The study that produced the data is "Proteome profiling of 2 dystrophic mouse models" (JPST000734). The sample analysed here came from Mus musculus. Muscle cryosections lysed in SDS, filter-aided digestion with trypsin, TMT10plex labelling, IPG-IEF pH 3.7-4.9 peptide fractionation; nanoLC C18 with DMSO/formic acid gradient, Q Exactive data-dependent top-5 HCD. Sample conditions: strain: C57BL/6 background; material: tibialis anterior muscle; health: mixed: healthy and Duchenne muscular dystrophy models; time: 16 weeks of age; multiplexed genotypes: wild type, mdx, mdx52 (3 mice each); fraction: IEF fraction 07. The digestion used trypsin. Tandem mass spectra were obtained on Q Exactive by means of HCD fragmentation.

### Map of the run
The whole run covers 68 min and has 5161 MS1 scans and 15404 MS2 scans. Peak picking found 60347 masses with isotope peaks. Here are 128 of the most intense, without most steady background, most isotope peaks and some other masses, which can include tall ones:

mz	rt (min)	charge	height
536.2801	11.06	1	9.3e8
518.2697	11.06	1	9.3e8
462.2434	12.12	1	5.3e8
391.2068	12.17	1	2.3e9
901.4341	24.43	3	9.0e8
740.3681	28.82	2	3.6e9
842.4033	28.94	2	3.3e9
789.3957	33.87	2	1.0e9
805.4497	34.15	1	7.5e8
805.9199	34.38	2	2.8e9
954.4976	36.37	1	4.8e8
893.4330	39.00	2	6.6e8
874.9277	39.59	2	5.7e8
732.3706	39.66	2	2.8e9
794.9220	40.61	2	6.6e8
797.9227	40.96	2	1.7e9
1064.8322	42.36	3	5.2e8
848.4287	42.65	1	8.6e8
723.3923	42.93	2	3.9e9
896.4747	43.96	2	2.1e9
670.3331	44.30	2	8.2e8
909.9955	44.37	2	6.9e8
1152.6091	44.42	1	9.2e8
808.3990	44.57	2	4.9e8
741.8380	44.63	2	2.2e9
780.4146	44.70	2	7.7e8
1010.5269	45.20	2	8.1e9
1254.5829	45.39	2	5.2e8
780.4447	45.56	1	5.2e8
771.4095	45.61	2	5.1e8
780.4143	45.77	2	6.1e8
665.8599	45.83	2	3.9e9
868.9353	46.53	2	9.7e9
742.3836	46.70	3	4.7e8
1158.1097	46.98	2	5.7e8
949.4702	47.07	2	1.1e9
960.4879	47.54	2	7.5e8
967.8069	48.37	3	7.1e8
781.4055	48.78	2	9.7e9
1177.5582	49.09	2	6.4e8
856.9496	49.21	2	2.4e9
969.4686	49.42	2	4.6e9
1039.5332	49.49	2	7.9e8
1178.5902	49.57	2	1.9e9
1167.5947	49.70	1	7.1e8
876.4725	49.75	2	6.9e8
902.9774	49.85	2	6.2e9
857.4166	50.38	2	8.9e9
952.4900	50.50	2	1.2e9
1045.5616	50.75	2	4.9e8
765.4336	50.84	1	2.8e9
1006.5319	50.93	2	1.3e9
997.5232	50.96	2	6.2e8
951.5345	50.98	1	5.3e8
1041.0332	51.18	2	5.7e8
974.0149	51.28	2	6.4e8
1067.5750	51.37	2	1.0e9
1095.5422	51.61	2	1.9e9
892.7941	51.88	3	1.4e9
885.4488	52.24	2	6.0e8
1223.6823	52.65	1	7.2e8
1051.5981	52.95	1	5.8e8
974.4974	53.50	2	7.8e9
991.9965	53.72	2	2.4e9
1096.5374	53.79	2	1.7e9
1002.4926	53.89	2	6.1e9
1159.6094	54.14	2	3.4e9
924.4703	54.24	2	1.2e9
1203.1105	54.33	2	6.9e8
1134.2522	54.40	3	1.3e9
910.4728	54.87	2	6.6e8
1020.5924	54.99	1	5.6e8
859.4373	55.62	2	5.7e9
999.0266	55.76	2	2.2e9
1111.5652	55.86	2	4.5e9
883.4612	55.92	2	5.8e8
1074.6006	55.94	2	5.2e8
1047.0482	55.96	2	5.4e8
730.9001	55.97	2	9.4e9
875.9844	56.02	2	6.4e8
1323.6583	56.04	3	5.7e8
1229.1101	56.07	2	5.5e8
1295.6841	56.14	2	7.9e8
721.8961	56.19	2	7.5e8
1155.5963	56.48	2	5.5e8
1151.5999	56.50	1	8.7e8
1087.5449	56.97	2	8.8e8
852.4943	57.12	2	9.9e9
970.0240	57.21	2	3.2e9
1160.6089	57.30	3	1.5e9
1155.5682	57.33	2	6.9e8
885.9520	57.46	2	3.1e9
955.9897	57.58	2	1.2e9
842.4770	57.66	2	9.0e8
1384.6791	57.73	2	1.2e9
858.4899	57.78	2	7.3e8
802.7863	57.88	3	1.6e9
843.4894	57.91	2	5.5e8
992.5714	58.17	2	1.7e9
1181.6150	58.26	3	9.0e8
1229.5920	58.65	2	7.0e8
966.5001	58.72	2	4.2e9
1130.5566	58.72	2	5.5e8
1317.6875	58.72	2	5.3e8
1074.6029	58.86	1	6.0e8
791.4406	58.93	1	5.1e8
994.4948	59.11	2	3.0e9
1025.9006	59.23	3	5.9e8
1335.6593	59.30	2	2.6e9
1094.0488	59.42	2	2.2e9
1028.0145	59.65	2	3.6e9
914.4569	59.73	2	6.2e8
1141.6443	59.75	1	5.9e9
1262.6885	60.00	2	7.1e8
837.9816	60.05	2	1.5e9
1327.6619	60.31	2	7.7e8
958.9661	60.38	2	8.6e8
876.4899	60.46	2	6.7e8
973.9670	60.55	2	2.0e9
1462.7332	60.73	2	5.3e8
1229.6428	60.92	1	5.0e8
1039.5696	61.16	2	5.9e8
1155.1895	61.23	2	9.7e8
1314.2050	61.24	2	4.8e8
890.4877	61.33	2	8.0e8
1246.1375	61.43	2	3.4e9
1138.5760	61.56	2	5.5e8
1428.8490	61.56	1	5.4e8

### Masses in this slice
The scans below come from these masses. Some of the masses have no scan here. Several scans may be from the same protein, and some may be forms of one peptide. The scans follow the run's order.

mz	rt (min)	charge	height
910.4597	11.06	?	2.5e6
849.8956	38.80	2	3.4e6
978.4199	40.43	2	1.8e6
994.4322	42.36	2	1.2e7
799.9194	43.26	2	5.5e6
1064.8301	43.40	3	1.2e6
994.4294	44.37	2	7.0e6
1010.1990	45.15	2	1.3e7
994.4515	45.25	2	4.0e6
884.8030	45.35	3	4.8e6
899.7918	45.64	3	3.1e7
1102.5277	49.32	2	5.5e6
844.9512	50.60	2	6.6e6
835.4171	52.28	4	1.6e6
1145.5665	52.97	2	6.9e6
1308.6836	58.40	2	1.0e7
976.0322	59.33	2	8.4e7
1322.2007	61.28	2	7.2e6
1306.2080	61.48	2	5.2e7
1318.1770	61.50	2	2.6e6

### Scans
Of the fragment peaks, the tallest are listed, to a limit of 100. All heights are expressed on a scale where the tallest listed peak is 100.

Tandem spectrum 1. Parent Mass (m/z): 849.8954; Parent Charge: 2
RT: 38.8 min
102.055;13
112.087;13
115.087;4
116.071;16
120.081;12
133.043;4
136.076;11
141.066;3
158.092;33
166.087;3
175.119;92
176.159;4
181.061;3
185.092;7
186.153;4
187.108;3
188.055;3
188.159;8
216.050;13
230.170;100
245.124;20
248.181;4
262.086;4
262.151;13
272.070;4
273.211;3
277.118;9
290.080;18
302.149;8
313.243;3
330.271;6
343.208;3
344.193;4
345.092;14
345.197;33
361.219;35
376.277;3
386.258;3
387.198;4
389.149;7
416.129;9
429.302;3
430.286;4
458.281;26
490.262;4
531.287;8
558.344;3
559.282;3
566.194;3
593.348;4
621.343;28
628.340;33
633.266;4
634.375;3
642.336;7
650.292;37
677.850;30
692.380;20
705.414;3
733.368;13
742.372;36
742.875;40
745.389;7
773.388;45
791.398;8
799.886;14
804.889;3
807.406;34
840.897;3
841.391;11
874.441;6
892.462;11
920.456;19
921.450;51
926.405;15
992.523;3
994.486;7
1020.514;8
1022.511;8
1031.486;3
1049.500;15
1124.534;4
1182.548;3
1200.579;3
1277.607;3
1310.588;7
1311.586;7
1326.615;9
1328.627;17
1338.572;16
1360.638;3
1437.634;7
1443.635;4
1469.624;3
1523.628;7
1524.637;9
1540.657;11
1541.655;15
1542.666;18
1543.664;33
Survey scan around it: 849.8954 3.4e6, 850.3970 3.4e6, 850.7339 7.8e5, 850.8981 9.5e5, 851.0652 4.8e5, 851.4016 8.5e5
What it could be:
  (tmt)-DEAK(succ)FEC(cam)EVSR [90%]
Source protein: Titin (Ttn, A2ASS6)
Ion assignments:
175.119 → y1 +R
262.151 → y2 +S
361.219 → y3 +V
490.262 → y4 +E
650.292 → y5 +C(cam)
926.405 → y7 +FE
345.197 → b1 +(tmt)-D
773.388 → b4 +EAK(succ)
920.456 → b5 +F
1049.500 → b6 +E
1338.572 → b8 +C(cam)E
1437.634 → b9 +V
158.092 → y1-NH3
245.124 → y2-NH3
343.208 → y3-H2O
344.193 → y3-NH3
633.266 → y5-NH3
1031.486 → b6-H2O
745.389 → a4
892.462 → a5
840.897 → p-H2O++
389.149 → int C(cam)EV
566.194 → int FEC(cam)E
102.055 → immonium E
112.087 → immonium R-NH3
120.081 → immonium F
133.043 → immonium C(cam)
230.170 → cleaved tag

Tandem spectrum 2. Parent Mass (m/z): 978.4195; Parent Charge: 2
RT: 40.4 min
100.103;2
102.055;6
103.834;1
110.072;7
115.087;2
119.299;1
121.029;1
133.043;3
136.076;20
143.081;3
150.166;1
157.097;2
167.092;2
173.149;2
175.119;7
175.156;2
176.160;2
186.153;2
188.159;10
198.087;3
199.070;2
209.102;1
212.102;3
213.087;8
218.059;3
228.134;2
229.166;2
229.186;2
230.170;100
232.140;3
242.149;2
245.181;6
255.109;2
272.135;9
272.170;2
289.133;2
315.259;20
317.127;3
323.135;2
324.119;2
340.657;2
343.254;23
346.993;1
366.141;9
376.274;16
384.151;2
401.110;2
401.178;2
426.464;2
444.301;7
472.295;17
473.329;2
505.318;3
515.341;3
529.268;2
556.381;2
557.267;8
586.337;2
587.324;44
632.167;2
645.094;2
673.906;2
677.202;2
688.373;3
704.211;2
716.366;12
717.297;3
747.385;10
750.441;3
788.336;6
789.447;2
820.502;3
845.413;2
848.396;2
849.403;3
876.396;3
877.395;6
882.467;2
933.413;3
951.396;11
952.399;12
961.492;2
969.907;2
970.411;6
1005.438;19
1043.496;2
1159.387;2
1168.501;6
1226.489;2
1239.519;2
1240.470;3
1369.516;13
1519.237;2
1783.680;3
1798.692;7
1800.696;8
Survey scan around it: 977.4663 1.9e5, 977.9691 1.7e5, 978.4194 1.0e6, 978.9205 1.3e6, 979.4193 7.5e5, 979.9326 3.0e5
What it could be:
  (tmt)-LEDEC(cam)EYAC(cam)GVED(-h2o)R [90%]
Source protein: Titin (Ttn, A2ASS6)
Ion assignments:
175.119 → y1 +R
272.135 → y2 +D(-h2o)
401.178 → y3 +E
557.267 → y5 +GV
717.297 → y6 +C(cam)
788.336 → y7 +A
951.396 → y8 +Y
1240.470 → y10 +C(cam)E
1369.516 → y11 +E
343.254 → b1 +(tmt)-L
472.295 → b2 +E
587.324 → b3 +D
716.366 → b4 +E
876.396 → b5 +C(cam)
1005.438 → b6 +E
1168.501 → b7 +Y
255.109 → y2-NH3
384.151 → y3-NH3
315.259 → a1
444.301 → a2
688.373 → a4
848.396 → a5
969.907 → p-NH3++
157.097 → int GV
218.059 → int C(cam)G
317.127 → int C(cam)GV
102.055 → immonium E
133.043 → immonium C(cam)
136.076 → immonium Y
230.170 → cleaved tag
952.399 → y8 M+1

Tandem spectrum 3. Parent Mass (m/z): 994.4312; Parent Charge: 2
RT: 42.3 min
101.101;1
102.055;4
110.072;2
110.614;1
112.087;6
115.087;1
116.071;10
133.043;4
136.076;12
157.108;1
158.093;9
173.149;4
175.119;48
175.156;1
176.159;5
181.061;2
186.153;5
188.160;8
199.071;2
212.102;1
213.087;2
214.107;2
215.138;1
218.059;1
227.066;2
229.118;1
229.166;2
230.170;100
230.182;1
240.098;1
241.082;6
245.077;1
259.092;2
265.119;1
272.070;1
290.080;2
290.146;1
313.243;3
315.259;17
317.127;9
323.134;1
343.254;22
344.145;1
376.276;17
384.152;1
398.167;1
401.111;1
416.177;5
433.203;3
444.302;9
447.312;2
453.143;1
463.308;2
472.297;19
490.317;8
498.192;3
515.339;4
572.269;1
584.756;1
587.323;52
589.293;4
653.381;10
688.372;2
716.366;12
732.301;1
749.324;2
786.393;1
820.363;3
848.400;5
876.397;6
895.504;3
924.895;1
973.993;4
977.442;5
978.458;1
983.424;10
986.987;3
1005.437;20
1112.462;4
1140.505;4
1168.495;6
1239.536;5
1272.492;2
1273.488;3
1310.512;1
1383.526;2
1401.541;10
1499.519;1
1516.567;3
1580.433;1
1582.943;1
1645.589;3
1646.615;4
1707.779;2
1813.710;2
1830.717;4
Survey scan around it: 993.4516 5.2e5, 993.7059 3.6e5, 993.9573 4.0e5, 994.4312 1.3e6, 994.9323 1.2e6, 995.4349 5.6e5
Compared with scan 2, the neutral mass is about 32.02 Da heavier. The peaks in common include scan 2's b1, b2, b3, b4, b5, b6, b7 and y1. Moved by the same mass: that scan's y3 to 433.203, y5 to 589.293, y6 to 749.324, y7 to 820.363, y8 to 983.424.
What it could be:
  (tmt)-LEDEC(cam)EYAC(cam)GVE(me)DR [90%]
Source protein: Titin (Ttn, A2ASS6)
Ion assignments:
175.119 → y1 +R
290.146 → y2 +D
433.203 → y3 +E(me)
589.293 → y5 +GV
749.324 → y6 +C(cam)
820.363 → y7 +A
983.424 → y8 +Y
1112.462 → y9 +E
1272.492 → y10 +C(cam)
1401.541 → y11 +E
1516.567 → y12 +D
343.254 → b1 +(tmt)-L
472.297 → b2 +E
587.323 → b3 +D
716.366 → b4 +E
876.397 → b5 +C(cam)
1005.437 → b6 +E
1168.495 → b7 +Y
1239.536 → b8 +A
157.108 → y1-H2O
158.093 → y1-NH3
416.177 → y3-NH3
572.269 → y5-NH3
732.301 → y6-NH3
1383.526 → y11-H2O
315.259 → a1
444.302 → a2
688.372 → a4
848.400 → a5
977.442 → a6
1140.505 → a7
218.059 → int C(cam)G
227.066 → int ED-H2O
241.082 → int E(me)D-H2O
245.077 → int ED
259.092 → int E(me)D
272.070 → int EC(cam)-H2O
290.080 → int EC(cam)
317.127 → int C(cam)GV
453.143 → int C(cam)EY
102.055 → immonium E
112.087 → immonium R-NH3
133.043 → immonium C(cam)
136.076 → immonium Y
230.170 → cleaved tag

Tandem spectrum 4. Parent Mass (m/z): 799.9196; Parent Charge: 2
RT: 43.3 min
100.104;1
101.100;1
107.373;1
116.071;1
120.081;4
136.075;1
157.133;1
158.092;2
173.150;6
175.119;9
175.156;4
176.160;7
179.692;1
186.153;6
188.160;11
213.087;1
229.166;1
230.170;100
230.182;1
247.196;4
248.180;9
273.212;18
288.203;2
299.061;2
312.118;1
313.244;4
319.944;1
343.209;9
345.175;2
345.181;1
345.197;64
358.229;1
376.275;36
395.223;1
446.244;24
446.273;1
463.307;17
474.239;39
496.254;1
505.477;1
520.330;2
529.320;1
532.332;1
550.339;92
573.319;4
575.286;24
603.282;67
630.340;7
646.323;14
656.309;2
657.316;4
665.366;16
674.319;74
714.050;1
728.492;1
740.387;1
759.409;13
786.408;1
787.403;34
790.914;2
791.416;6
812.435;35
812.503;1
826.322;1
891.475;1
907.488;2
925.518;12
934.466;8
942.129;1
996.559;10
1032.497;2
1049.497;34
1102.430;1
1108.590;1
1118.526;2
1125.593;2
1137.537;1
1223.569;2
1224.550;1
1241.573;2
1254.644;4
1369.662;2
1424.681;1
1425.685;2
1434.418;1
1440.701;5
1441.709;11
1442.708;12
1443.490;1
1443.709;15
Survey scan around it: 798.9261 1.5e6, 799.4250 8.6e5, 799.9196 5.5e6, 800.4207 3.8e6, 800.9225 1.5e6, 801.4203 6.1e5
What it could be:
  (tmt)-N(deam)EEAIFDSSK(tmt) [99%]
Source protein: Titin (Ttn, A2ASS6)
Ion assignments:
376.275 → y1 +K(tmt)
463.307 → y2 +S
550.339 → y3 +S
665.366 → y4 +D
812.435 → y5 +F
925.518 → y6 +I
996.559 → y7 +A
1125.593 → y8 +E
1254.644 → y9 +E
345.197 → b1 +(tmt)-N(deam)
474.239 → b2 +E
603.282 → b3 +E
674.319 → b4 +A
787.403 → b5 +I
934.466 → b6 +F
1049.497 → b7 +D
1223.569 → b9 +SS
532.332 → y3-H2O
656.309 → b4-H2O
1118.526 → b8-H2O
446.244 → a2
575.286 → a3
646.323 → a4
759.409 → a5
790.914 → p-H2O++
120.081 → immonium F
230.170 → cleaved tag

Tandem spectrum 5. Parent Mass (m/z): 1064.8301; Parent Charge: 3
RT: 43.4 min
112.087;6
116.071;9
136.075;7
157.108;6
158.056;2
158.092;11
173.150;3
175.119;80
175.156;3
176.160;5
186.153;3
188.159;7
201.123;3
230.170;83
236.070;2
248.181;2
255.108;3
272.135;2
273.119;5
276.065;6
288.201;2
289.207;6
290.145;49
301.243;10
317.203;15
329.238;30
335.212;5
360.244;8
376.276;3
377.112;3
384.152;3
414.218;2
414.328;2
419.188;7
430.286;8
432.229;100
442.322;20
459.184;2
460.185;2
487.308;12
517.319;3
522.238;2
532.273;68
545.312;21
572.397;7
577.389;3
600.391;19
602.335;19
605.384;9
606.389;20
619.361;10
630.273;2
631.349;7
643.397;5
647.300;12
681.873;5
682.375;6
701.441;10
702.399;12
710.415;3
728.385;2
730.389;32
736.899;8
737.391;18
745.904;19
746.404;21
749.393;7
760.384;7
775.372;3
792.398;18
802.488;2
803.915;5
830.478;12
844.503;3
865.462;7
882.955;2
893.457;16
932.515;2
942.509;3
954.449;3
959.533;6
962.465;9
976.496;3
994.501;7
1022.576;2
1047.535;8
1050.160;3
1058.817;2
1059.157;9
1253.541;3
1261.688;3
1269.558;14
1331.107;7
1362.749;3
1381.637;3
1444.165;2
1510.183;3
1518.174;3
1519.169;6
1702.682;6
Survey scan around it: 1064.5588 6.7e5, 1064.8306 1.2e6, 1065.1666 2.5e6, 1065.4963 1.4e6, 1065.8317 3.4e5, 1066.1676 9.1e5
What it could be:
  (tmt)-SDIGQYTC(cam)DC(cam)GTDQTSGK(tmt)LDIEDR [99%]
Source protein: Titin (Ttn, A2ASS6)
Ion assignments:
175.119 → y1 +R
290.145 → y2 +D
419.188 → y3 +E
532.273 → y4 +I
647.300 → y5 +D
760.384 → y6 +L
1261.688 → y9 +SGK(tmt)
631.349 → y9++
1362.749 → y10 +T
681.873 → y10++
745.904 → y11++ +Q
962.465 → y15++
317.203 → b1 +(tmt)-S
432.229 → b2 +D
545.312 → b3 +I
602.335 → b4 +G
730.389 → b5 +Q
893.457 → b6 +Y
994.501 → b7 +T
1269.558 → b9 +C(cam)D
1702.682 → b13
1331.107 → b20++
157.108 → y1-H2O
158.092 → y1-NH3
272.135 → y2-H2O
273.119 → y2-NH3
630.273 → y5-NH3
736.899 → y11-H2O++
737.391 → y11-NH3++
414.218 → b2-H2O
976.496 → b7-H2O
289.207 → a1
517.319 → a3
702.399 → a5
865.462 → a6
1058.817 → p-H2O+++
1059.157 → p-NH3+++
276.065 → int C(cam)D
377.112 → int TC(cam)D
643.397 → int GK(tmt)LD
112.087 → immonium R-NH3
136.075 → immonium Y
230.170 → cleaved tag
682.375 → y10++ M+1
746.404 → y11++ M+1

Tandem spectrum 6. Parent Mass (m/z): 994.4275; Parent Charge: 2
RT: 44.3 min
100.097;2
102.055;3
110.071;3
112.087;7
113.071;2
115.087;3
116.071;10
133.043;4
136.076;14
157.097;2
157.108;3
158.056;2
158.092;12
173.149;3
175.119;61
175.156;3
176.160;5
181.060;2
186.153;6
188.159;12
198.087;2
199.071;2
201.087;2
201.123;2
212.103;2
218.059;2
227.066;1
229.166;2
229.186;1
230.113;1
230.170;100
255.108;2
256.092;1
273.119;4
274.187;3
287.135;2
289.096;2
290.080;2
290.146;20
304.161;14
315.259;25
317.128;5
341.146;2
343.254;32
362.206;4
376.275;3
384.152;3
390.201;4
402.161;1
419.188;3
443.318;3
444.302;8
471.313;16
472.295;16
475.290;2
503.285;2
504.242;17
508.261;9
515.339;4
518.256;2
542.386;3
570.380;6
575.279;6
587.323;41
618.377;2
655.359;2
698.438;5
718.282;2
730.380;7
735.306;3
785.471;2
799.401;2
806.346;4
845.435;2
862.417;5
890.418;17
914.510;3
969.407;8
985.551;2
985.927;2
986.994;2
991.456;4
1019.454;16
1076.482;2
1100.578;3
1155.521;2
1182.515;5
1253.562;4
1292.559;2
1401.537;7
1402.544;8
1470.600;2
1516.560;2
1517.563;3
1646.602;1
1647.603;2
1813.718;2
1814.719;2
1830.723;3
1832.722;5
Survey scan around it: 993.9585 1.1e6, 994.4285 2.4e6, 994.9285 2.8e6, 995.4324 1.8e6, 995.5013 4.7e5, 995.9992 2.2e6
The same precursor as scan 3, but 2 min later. A modification may sit on another residue here, which would move the fragments between the two sites. Shared peaks include that scan's b1, b2, b3, y1, y2, y11 and y12.
What it could be:
  (tmt)-LEDE(me)C(cam)EYAC(cam)GVEDR [90%]
Source protein: Titin (Ttn, A2ASS6)
Ion assignments:
175.119 → y1 +R
290.146 → y2 +D
419.188 → y3 +E
518.256 → y4 +V
575.279 → y5 +G
735.306 → y6 +C(cam)
806.346 → y7 +A
969.407 → y8 +Y
1401.537 → y11 +E(me)C(cam)E
1516.560 → y12 +D
343.254 → b1 +(tmt)-L
472.295 → b2 +E
587.323 → b3 +D
730.380 → b4 +E(me)
890.418 → b5 +C(cam)
1019.454 → b6 +E
1182.515 → b7 +Y
1253.562 → b8 +A
1470.600 → b10 +C(cam)G
157.108 → y1-H2O
158.092 → y1-NH3
273.119 → y2-NH3
402.161 → y3-NH3
718.282 → y6-NH3
315.259 → a1
444.302 → a2
862.417 → a5
991.456 → a6
985.927 → p-NH3++
157.097 → int GV
218.059 → int C(cam)G
289.096 → int AC(cam)G
290.080 → int C(cam)E
317.128 → int C(cam)GV
102.055 → immonium E
112.087 → immonium R-NH3
133.043 → immonium C(cam)
136.076 → immonium Y
230.170 → cleaved tag
1402.544 → y11 M+1
1517.563 → y12 M+1

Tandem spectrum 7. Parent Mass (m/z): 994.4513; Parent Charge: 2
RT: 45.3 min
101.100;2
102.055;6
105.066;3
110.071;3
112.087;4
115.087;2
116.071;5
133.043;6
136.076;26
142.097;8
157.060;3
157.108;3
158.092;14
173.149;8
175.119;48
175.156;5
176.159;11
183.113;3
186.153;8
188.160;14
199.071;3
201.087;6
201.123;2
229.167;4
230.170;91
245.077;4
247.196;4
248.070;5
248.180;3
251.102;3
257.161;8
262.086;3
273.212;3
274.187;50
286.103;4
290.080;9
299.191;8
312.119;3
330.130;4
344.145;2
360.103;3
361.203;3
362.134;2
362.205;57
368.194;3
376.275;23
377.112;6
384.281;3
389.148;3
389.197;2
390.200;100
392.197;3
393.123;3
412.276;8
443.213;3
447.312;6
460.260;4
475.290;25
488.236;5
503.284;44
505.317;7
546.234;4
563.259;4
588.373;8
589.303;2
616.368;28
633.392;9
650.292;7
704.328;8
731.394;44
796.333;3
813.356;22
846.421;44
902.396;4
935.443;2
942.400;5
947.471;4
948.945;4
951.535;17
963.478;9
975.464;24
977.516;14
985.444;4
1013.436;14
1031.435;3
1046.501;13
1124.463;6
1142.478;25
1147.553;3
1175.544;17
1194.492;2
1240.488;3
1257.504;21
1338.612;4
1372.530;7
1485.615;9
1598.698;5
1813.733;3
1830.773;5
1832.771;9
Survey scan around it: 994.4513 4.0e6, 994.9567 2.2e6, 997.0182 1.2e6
What it could be:
  (tmt)-C(cam)LLN(deam)DEAEYSC(cam)EVR [99%]
Source protein: Titin (Ttn, A2ASS6)
Ion assignments:
175.119 → y1 +R
274.187 → y2 +V
563.259 → y4 +C(cam)E
650.292 → y5 +S
813.356 → y6 +Y
942.400 → y7 +E
1013.436 → y8 +A
1142.478 → y9 +E
1257.504 → y10 +D
1372.530 → y11 +N(deam)
1485.615 → y12 +L
1598.698 → y13 +L
390.200 → b1 +(tmt)-C(cam)
503.284 → b2 +L
616.368 → b3 +L
731.394 → b4 +N(deam)
846.421 → b5 +D
975.464 → b6 +E
1046.501 → b7 +A
1175.544 → b8 +E
1338.612 → b9 +Y
157.108 → y1-H2O
158.092 → y1-NH3
257.161 → y2-NH3
546.234 → y4-NH3
796.333 → y6-NH3
1124.463 → y9-H2O
1240.488 → y10-NH3
362.205 → a1
475.290 → a2
588.373 → a3
947.471 → a6
1147.553 → a8
985.444 → p-H2O++
201.087 → int EA
245.077 → int DE
248.070 → int SC(cam)
251.102 → int YS
262.086 → int C(cam)E-CO
290.080 → int C(cam)E
312.119 → int EAE-H2O
330.130 → int EAE
344.145 → int LN(deam)D
360.103 → int N(deam)DE
377.112 → int SC(cam)E
389.148 → int C(cam)EV
102.055 → immonium E
112.087 → immonium R-NH3
133.043 → immonium C(cam)
136.076 → immonium Y
230.170 → cleaved tag

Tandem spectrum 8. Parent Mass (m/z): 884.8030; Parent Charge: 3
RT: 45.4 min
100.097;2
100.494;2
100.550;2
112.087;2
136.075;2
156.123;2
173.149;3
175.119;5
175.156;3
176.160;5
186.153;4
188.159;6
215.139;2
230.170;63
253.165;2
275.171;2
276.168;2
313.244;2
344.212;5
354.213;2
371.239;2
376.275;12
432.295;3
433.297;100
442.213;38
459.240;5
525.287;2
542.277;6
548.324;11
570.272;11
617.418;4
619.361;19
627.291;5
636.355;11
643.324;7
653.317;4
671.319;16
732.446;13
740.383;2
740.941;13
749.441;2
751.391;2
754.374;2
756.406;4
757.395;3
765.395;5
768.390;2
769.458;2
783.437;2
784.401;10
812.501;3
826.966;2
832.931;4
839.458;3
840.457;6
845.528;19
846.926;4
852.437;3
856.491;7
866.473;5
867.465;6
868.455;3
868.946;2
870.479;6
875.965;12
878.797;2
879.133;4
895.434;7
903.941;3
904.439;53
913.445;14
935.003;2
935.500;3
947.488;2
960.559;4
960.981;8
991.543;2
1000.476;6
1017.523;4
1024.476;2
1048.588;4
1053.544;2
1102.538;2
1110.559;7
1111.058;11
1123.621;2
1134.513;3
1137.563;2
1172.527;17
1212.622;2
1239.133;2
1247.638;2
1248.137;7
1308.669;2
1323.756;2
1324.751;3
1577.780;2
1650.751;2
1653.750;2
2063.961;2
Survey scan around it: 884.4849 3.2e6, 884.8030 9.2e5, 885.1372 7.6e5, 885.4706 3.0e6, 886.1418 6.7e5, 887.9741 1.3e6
What it could be:
  (tmt)-DD(-h2o)QTLESGDK(tmt)YDIIADGK(tmt) [45%]
  (tmt)-D(-h2o)DQTLESGDK(tmt)YDIIADGK(tmt) [45%]
Too few site-determining ions to place the modification firmly.
Source protein: Titin (Ttn, A2ASS6)
Ion assignments, assuming the first:
376.275 → y1 +K(tmt)
433.297 → y2 +G
548.324 → y3 +D
619.361 → y4 +A
732.446 → y5 +I
845.528 → y6 +I
960.559 → y7 +D
1123.621 → y8 +Y
740.941 → y9++ +K(tmt)
826.966 → y11++ +GD
870.479 → y12++ +S
935.003 → y13++ +E
991.543 → y14++ +L
442.213 → b2 +(tmt)-DD(-h2o)
570.272 → b3 +Q
671.319 → b4 +T
784.401 → b5 +L
913.445 → b6 +E
1000.476 → b7 +S
1172.527 → b9 +GD
765.395 → b10++ +K(tmt)
846.926 → b11++ +Y
904.439 → b12++ +D
960.981 → b13++ +I
1017.523 → b14++ +I
1110.559 → b16++ +AD
895.434 → b6-H2O
542.277 → a3
643.324 → a4
756.406 → a5
878.797 → p-H2O+++
879.133 → p-NH3+++
215.139 → int TL
636.355 → int DK(tmt)Y
749.441 → int K(tmt)YDI
136.075 → immonium Y
230.170 → cleaved tag
935.500 → y13++ M+1
1111.058 → b16++ M+1

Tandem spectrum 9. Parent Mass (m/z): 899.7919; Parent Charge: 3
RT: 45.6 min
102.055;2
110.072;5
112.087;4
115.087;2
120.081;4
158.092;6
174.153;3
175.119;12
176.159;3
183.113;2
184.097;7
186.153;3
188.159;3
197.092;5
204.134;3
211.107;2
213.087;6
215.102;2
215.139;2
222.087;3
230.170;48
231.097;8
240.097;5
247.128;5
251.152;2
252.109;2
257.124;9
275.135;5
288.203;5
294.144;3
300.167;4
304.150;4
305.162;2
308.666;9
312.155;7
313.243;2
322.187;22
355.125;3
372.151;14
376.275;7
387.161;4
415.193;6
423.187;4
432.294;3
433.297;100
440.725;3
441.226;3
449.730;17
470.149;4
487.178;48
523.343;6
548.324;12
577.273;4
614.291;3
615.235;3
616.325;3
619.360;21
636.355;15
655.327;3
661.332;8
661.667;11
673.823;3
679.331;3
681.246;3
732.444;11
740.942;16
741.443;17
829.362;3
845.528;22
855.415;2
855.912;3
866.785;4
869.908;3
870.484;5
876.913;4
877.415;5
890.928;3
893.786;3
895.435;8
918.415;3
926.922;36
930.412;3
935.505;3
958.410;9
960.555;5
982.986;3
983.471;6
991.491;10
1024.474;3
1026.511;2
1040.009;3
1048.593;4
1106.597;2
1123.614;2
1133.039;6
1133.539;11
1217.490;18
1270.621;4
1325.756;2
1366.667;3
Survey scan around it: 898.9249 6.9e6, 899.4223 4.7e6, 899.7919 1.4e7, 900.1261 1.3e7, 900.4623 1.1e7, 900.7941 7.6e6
What it could be:
  (tmt)-RDDQTLESGDK(succ)YDIIADGK(tmt) [90%]
Source protein: Titin (Ttn, A2ASS6)
Ion assignments:
376.275 → y1 +K(tmt)
433.297 → y2 +G
548.324 → y3 +D
619.360 → y4 +A
732.444 → y5 +I
845.528 → y6 +I
960.555 → y7 +D
1123.614 → y8 +Y
251.152 → b2++ +(tmt)-RD
616.325 → b3 +D
308.666 → b3++
673.823 → b10++
926.922 → b13++ +K(succ)YD
983.471 → b14++ +I
1040.009 → b15++ +I
1133.039 → b17++ +AD
1106.597 → y8-NH3
918.415 → b13-NH3++
893.786 → p-H2O+++
102.055 → immonium E
112.087 → immonium R-NH3
230.170 → cleaved tag
1133.539 → b17++ M+1

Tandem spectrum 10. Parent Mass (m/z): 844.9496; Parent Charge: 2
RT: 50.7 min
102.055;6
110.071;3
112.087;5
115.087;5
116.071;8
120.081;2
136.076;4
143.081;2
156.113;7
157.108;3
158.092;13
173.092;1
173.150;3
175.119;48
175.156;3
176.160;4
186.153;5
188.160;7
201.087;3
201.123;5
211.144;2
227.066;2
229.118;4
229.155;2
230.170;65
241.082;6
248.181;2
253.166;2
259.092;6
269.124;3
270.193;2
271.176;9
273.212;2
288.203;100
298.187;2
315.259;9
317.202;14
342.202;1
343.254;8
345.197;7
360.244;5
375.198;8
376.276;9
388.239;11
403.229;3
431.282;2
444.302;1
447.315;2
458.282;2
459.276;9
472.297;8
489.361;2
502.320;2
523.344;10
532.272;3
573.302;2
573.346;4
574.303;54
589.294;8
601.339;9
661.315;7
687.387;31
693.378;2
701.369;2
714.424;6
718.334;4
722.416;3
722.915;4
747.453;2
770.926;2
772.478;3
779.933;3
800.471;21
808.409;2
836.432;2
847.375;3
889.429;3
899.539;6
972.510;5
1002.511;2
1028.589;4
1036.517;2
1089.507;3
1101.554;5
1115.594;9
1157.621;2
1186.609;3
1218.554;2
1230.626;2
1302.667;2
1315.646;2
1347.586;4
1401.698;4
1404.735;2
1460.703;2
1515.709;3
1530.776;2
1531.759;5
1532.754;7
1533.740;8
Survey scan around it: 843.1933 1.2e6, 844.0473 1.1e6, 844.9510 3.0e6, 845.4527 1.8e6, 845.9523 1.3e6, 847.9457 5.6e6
What it could be:
  (tmt)-SAAN(deam)LIVEEEDLR [99%]
Source protein: Titin (Ttn, A2ASS6)
Ion assignments:
175.119 → y1 +R
288.203 → y2 +L
403.229 → y3 +D
532.272 → y4 +E
661.315 → y5 +E
889.429 → y7 +VE
1002.511 → y8 +I
1115.594 → y9 +L
1230.626 → y10 +N(deam)
317.202 → b1 +(tmt)-S
388.239 → b2 +A
459.276 → b3 +A
574.303 → b4 +N(deam)
687.387 → b5 +L
800.471 → b6 +I
899.539 → b7 +V
1028.589 → b8 +E
1157.621 → b9 +E
1401.698 → b11 +ED
157.108 → y1-H2O
158.092 → y1-NH3
270.193 → y2-H2O
271.176 → y2-NH3
360.244 → a2
431.282 → a3
772.478 → a6
836.432 → p-NH3++
115.087 → int AA-CO
143.081 → int AA
201.123 → int N(deam)L-CO
229.118 → int N(deam)L
241.082 → int EE-H2O
259.092 → int EE
342.202 → int N(deam)LI
102.055 → immonium E
112.087 → immonium R-NH3
230.170 → cleaved tag

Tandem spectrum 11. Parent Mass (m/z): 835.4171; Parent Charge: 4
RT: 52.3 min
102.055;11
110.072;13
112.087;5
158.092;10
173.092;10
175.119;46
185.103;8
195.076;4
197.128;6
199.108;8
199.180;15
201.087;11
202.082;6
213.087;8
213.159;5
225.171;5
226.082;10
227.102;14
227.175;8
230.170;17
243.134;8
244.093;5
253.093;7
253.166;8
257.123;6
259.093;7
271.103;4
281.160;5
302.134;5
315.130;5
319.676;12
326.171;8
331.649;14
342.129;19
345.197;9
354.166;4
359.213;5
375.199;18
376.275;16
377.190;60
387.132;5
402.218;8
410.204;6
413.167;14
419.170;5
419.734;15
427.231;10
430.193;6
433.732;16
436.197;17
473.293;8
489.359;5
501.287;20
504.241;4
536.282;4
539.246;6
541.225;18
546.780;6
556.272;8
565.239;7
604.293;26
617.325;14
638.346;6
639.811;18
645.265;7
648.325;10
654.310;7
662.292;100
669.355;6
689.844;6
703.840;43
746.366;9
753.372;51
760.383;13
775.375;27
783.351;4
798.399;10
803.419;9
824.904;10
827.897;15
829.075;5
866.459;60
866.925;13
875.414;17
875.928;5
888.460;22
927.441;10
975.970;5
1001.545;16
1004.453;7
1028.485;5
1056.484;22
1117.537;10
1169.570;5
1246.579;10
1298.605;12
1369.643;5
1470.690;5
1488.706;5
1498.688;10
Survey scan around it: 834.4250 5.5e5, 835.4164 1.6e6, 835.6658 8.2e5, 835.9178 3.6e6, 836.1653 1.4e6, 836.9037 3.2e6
What it could be:
  (tmt)-DGVHDIPEDAQLETAENSSVIIIPEC(cam)TR with an M+1 precursor [98%]
Source protein: Titin (Ttn, A2ASS6)
Ion assignments:
175.119 → y1 +R
436.197 → y3 +C(cam)T
565.239 → y4 +E
662.292 → y5 +P
331.649 → y5++
775.375 → y6 +I
888.460 → y7 +I
1001.545 → y8 +I
345.197 → b1 +(tmt)-D
402.218 → b2 +G
501.287 → b3 +V
638.346 → b4 +H
319.676 → b4++
753.372 → b5 +D
377.190 → b5++
866.459 → b6 +I
433.732 → b6++
546.780 → b8++ +PE
604.293 → b9++ +D
639.811 → b10++ +A
703.840 → b11++ +Q
760.383 → b12++ +L
824.904 → b13++ +E
158.092 → y1-NH3
419.170 → y3-NH3
645.265 → y5-NH3
1488.706 → y27-NH3++
473.293 → a3
173.092 → int TA
199.108 → int PE-CO
199.180 → int II-CO
201.087 → int AE
202.082 → int NS
213.159 → int VI
226.082 → int EN-H2O
227.102 → int PE
227.175 → int II
243.134 → int LE
244.093 → int EN
253.093 → int HD
302.134 → int ETA
315.130 → int DAQ
326.171 → int DIP
342.129 → int PED
387.132 → int PEC(cam)
413.167 → int PEDA
541.225 → int PEDAQ
654.310 → int PEDAQL
102.055 → immonium E
110.072 → immonium H
112.087 → immonium R-NH3
230.170 → cleaved tag

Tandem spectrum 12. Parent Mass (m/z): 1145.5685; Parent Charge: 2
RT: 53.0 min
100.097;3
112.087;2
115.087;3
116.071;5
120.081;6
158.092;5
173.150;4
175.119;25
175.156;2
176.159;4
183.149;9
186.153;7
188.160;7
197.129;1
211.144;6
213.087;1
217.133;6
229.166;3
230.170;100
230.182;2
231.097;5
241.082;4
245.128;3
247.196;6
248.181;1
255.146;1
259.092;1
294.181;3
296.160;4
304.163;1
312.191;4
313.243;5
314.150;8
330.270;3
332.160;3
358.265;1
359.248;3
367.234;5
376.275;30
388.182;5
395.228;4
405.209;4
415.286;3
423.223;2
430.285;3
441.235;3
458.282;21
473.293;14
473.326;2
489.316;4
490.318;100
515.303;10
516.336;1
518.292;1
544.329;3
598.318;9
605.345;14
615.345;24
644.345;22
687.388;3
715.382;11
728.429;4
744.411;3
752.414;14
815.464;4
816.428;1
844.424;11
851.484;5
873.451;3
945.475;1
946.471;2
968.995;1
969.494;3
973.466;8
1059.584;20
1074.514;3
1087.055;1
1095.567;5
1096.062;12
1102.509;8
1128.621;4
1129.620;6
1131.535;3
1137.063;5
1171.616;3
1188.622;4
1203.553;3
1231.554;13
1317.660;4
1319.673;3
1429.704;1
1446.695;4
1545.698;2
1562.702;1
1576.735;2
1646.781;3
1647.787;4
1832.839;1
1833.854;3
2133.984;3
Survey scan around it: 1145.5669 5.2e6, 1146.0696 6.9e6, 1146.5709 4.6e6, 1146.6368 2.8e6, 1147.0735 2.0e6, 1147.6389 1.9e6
What it could be:
  (tmt)-K(succ)GEAEEEEPFSLPLTER [90%]
Source protein: Titin (Ttn, A2ASS6)
Ion assignments:
175.119 → y1 +R
304.163 → y2 +E
405.209 → y3 +T
518.292 → y4 +L
615.345 → y5 +P
728.429 → y6 +L
815.464 → y7 +S
1059.584 → y9 +PF
1188.622 → y10 +E
1317.660 → y11 +E
1646.781 → y14 +AEE
1832.839 → y16 +GE
458.282 → b1 +(tmt)-K(succ)
515.303 → b2 +G
644.345 → b3 +E
715.382 → b4 +A
844.424 → b5 +E
973.466 → b6 +E
1102.509 → b7 +E
1231.554 → b8 +E
1562.702 → b11 +PFS
158.092 → y1-NH3
388.182 → y3-NH3
598.318 → y5-NH3
430.285 → a1
687.388 → a4
816.428 → a5
945.475 → a6
1074.514 → a7
1203.553 → a8
1137.063 → p-NH3++
294.181 → int PLT-H2O
312.191 → int PLT
314.150 → int PFS-H2O
332.160 → int PFS
441.235 → int PLTE
112.087 → immonium R-NH3
120.081 → immonium F
230.170 → cleaved tag
1647.787 → y14 M+1
1833.854 → y16 M+1

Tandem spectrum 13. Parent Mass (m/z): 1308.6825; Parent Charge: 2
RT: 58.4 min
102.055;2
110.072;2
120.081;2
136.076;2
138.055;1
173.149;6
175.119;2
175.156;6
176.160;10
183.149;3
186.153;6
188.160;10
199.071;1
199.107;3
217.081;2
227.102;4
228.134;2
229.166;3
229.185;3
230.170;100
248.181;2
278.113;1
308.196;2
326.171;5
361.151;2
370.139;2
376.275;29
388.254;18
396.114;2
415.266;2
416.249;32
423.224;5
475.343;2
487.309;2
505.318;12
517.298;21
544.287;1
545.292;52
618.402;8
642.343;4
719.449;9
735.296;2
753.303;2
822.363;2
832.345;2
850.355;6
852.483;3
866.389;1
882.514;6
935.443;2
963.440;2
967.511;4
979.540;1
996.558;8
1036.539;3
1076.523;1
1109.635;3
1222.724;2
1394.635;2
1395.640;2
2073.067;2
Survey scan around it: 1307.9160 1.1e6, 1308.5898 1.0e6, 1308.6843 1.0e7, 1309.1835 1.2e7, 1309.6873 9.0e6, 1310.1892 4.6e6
What it could be:
  (tmt)-WEPPLDD(-h2o)GGSEIINYTLEK(tmt) [55%]
  (tmt)-WEPPLDDGGS(-h2o)EIINYTLEK(tmt) [20%]
  (tmt)-WEPPLDDGGSE(-h2o)IINYTLEK(tmt) [10%]
  another sequence or form [15%]
Too few site-determining ions to place the modification firmly.
Source protein: Titin (Ttn, A2ASS6)
Ion assignments, assuming the first:
376.275 → y1 +K(tmt)
505.318 → y2 +E
618.402 → y3 +L
719.449 → y4 +T
882.514 → y5 +Y
996.558 → y6 +N
1109.635 → y7 +I
1222.724 → y8 +I
1036.539 → y17++
416.249 → b1 +(tmt)-W
545.292 → b2 +E
642.343 → b3 +P
852.483 → b5 +PL
967.511 → b6 +D
1394.635 → b11
487.309 → y2-H2O
388.254 → a1
517.298 → a2
199.071 → int SE-H2O
199.107 → int EP-CO
217.081 → int SE
227.102 → int EP
228.134 → int IN
278.113 → int NY
308.196 → int PPL
326.171 → int PLD
423.224 → int PPLD
102.055 → immonium E
136.076 → immonium Y
230.170 → cleaved tag
1395.640 → b11 M+1

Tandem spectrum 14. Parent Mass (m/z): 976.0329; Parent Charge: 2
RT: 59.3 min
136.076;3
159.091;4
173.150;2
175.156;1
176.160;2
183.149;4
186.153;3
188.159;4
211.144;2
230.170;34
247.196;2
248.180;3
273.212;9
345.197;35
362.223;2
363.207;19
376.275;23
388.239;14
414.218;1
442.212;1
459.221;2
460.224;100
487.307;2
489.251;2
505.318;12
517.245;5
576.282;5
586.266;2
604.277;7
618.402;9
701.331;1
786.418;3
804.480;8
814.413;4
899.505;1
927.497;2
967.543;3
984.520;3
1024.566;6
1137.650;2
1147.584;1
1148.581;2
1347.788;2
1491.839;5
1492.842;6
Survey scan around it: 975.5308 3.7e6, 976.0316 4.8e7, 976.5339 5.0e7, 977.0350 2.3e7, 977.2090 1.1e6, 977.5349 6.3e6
What it could be:
  (tmt)-DN(deam)GSPILGYWLEK(tmt) [99%]
Source protein: Titin (Ttn, A2ASS6)
Ion assignments:
376.275 → y1 +K(tmt)
505.318 → y2 +E
618.402 → y3 +L
804.480 → y4 +W
967.543 → y5 +Y
1024.566 → y6 +G
1137.650 → y7 +L
1347.788 → y9 +PI
1491.839 → y11 +GS
345.197 → b1 +(tmt)-D
460.224 → b2 +N(deam)
517.245 → b3 +G
604.277 → b4 +S
701.331 → b5 +P
814.413 → b6 +I
927.497 → b7 +L
984.520 → b8 +G
1147.584 → b9 +Y
487.307 → y2-H2O
442.212 → b2-H2O
586.266 → b4-H2O
489.251 → a3
576.282 → a4
786.418 → a6
899.505 → a7
183.149 → int PI-CO
211.144 → int PI
136.076 → immonium Y
159.091 → immonium W
230.170 → cleaved tag
1148.581 → b9 M+1
1492.842 → y11 M+1

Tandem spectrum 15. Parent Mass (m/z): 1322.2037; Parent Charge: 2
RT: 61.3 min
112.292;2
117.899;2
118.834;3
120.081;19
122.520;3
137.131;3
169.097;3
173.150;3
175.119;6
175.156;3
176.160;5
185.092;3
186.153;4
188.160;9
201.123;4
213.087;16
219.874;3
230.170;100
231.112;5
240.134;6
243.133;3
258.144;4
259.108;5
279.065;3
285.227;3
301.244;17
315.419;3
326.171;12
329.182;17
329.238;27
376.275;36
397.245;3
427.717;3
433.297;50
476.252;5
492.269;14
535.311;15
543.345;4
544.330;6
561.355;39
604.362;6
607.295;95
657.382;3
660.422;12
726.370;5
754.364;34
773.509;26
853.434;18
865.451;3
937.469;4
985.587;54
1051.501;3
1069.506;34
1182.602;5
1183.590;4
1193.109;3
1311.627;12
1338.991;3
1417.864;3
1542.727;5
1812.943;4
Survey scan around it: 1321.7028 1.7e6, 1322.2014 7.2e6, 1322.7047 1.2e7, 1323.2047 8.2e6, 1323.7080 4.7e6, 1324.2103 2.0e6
What it could be:
  (tmt)-VM(diox)DFVTDLEFTVPDLVQGK(tmt) [90%]
Source protein: Titin (Ttn, A2ASS6)
Ion assignments:
376.275 → y1 +K(tmt)
433.297 → y2 +G
561.355 → y3 +Q
660.422 → y4 +V
773.509 → y5 +L
985.587 → y7 +PD
329.238 → b1 +(tmt)-V
492.269 → b2 +M(diox)
607.295 → b3 +D
754.364 → b4 +F
853.434 → b5 +V
1069.506 → b7 +TD
1311.627 → b9 +LE
543.345 → y3-H2O
544.330 → y3-NH3
1051.501 → b7-H2O
301.244 → a1
726.370 → a4
185.092 → int PD-CO
201.123 → int VT
213.087 → int PD
243.133 → int LE
279.065 → int M(diox)D
326.171 → int PDL
120.081 → immonium F
230.170 → cleaved tag

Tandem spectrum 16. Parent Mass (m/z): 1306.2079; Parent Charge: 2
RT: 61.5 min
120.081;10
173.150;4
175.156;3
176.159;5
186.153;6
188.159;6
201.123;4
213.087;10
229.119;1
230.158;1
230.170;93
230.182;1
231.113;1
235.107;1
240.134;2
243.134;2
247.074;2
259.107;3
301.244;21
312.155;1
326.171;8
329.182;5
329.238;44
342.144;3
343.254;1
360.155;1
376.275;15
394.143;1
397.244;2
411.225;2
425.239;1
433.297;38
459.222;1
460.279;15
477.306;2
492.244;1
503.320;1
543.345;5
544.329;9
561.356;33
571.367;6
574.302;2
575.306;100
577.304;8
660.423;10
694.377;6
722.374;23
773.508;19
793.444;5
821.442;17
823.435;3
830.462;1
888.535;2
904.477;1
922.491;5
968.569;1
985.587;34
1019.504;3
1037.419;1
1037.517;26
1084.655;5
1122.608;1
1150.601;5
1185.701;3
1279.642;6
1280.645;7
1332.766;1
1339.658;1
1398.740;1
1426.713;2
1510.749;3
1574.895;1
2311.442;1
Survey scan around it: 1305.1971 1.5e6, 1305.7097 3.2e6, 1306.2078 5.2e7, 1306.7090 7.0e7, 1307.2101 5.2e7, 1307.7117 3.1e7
Relative to scan 15, this peptide measures about 31.99 Da lighter. Shared peaks include that scan's b1, y1, y2, y3, y4, y5 and y7. Shifted by that mass: that scan's b2 to 460.279, b3 to 575.306, b4 to 722.374, b5 to 821.442, b7 to 1037.517.
What it could be:
  (tmt)-VMDFVTDLEFTVPDLVQGK(tmt) [99%]
Source protein: Titin (Ttn, A2ASS6)
Ion assignments:
376.275 → y1 +K(tmt)
433.297 → y2 +G
561.356 → y3 +Q
660.423 → y4 +V
773.508 → y5 +L
888.535 → y6 +D
985.587 → y7 +P
1084.655 → y8 +V
1185.701 → y9 +T
1332.766 → y10 +F
1574.895 → y12 +LE
329.238 → b1 +(tmt)-V
460.279 → b2 +M
575.306 → b3 +D
722.374 → b4 +F
821.442 → b5 +V
922.491 → b6 +T
1037.517 → b7 +D
1150.601 → b8 +L
1279.642 → b9 +E
1426.713 → b10 +F
543.345 → y3-H2O
544.329 → y3-NH3
968.569 → y7-NH3
904.477 → b6-H2O
1019.504 → b7-H2O
301.244 → a1
694.377 → a4
793.444 → a5
1122.608 → a8
201.123 → int VT
213.087 → int PD
229.119 → int DL
243.134 → int LE
247.074 → int MD
312.155 → int VPD
326.171 → int PDL
394.143 → int MDF
425.239 → int VPDL
120.081 → immonium F
230.170 → cleaved tag
1280.645 → b9 M+1

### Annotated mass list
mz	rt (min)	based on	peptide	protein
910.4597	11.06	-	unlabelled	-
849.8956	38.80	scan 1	(tmt)-DEAK(succ)FEC(cam)EVSR	Ttn
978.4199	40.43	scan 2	(tmt)-LEDEC(cam)EYAC(cam)GVED(-h2o)R	Ttn
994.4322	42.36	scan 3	(tmt)-LEDEC(cam)EYAC(cam)GVE(me)DR	Ttn
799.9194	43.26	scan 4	(tmt)-N(deam)EEAIFDSSK(tmt)	Ttn
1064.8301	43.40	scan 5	(tmt)-SDIGQYTC(cam)DC(cam)GTDQTSGK(tmt)LDIEDR	Ttn
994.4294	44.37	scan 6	(tmt)-LEDE(me)C(cam)EYAC(cam)GVEDR	Ttn
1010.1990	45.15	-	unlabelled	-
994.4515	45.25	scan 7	(tmt)-C(cam)LLN(deam)DEAEYSC(cam)EVR	Ttn
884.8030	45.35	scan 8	(tmt)-DD(-h2o)QTLESGDK(tmt)YDIIADGK(tmt) (site uncertain)	Ttn
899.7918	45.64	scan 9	(tmt)-RDDQTLESGDK(succ)YDIIADGK(tmt)	Ttn
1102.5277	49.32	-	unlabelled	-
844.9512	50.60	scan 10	(tmt)-SAAN(deam)LIVEEEDLR	Ttn
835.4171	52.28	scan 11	(tmt)-DGVHDIPEDAQLETAENSSVIIIPEC(cam)TR with an M+1 precursor	Ttn
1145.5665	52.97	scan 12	(tmt)-K(succ)GEAEEEEPFSLPLTER	Ttn
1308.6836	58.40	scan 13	(tmt)-WEPPLDD(-h2o)GGSEIINYTLEK(tmt) (site uncertain)	Ttn
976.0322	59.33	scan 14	(tmt)-DN(deam)GSPILGYWLEK(tmt)	Ttn
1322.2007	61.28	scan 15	(tmt)-VM(diox)DFVTDLEFTVPDLVQGK(tmt)	Ttn
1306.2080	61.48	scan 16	(tmt)-VMDFVTDLEFTVPDLVQGK(tmt)	Ttn
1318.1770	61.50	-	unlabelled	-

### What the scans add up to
- Scans 1, 2, 3, 4, 5, 6, 7, 8, 9, 10, 11, 12, 13, 14, 15 and 16: 13 peptides of Titin (Ttn, A2ASS6). These scans cover residues 13644-13654, 13871-13894, 14224-14237, 14375-14393, 14464-14473, 14512-14524, 14675-14688, 15326-15344, 16526-16542, 16611-16629, 16717-16729 and 17645-17672 of its 35213 residues.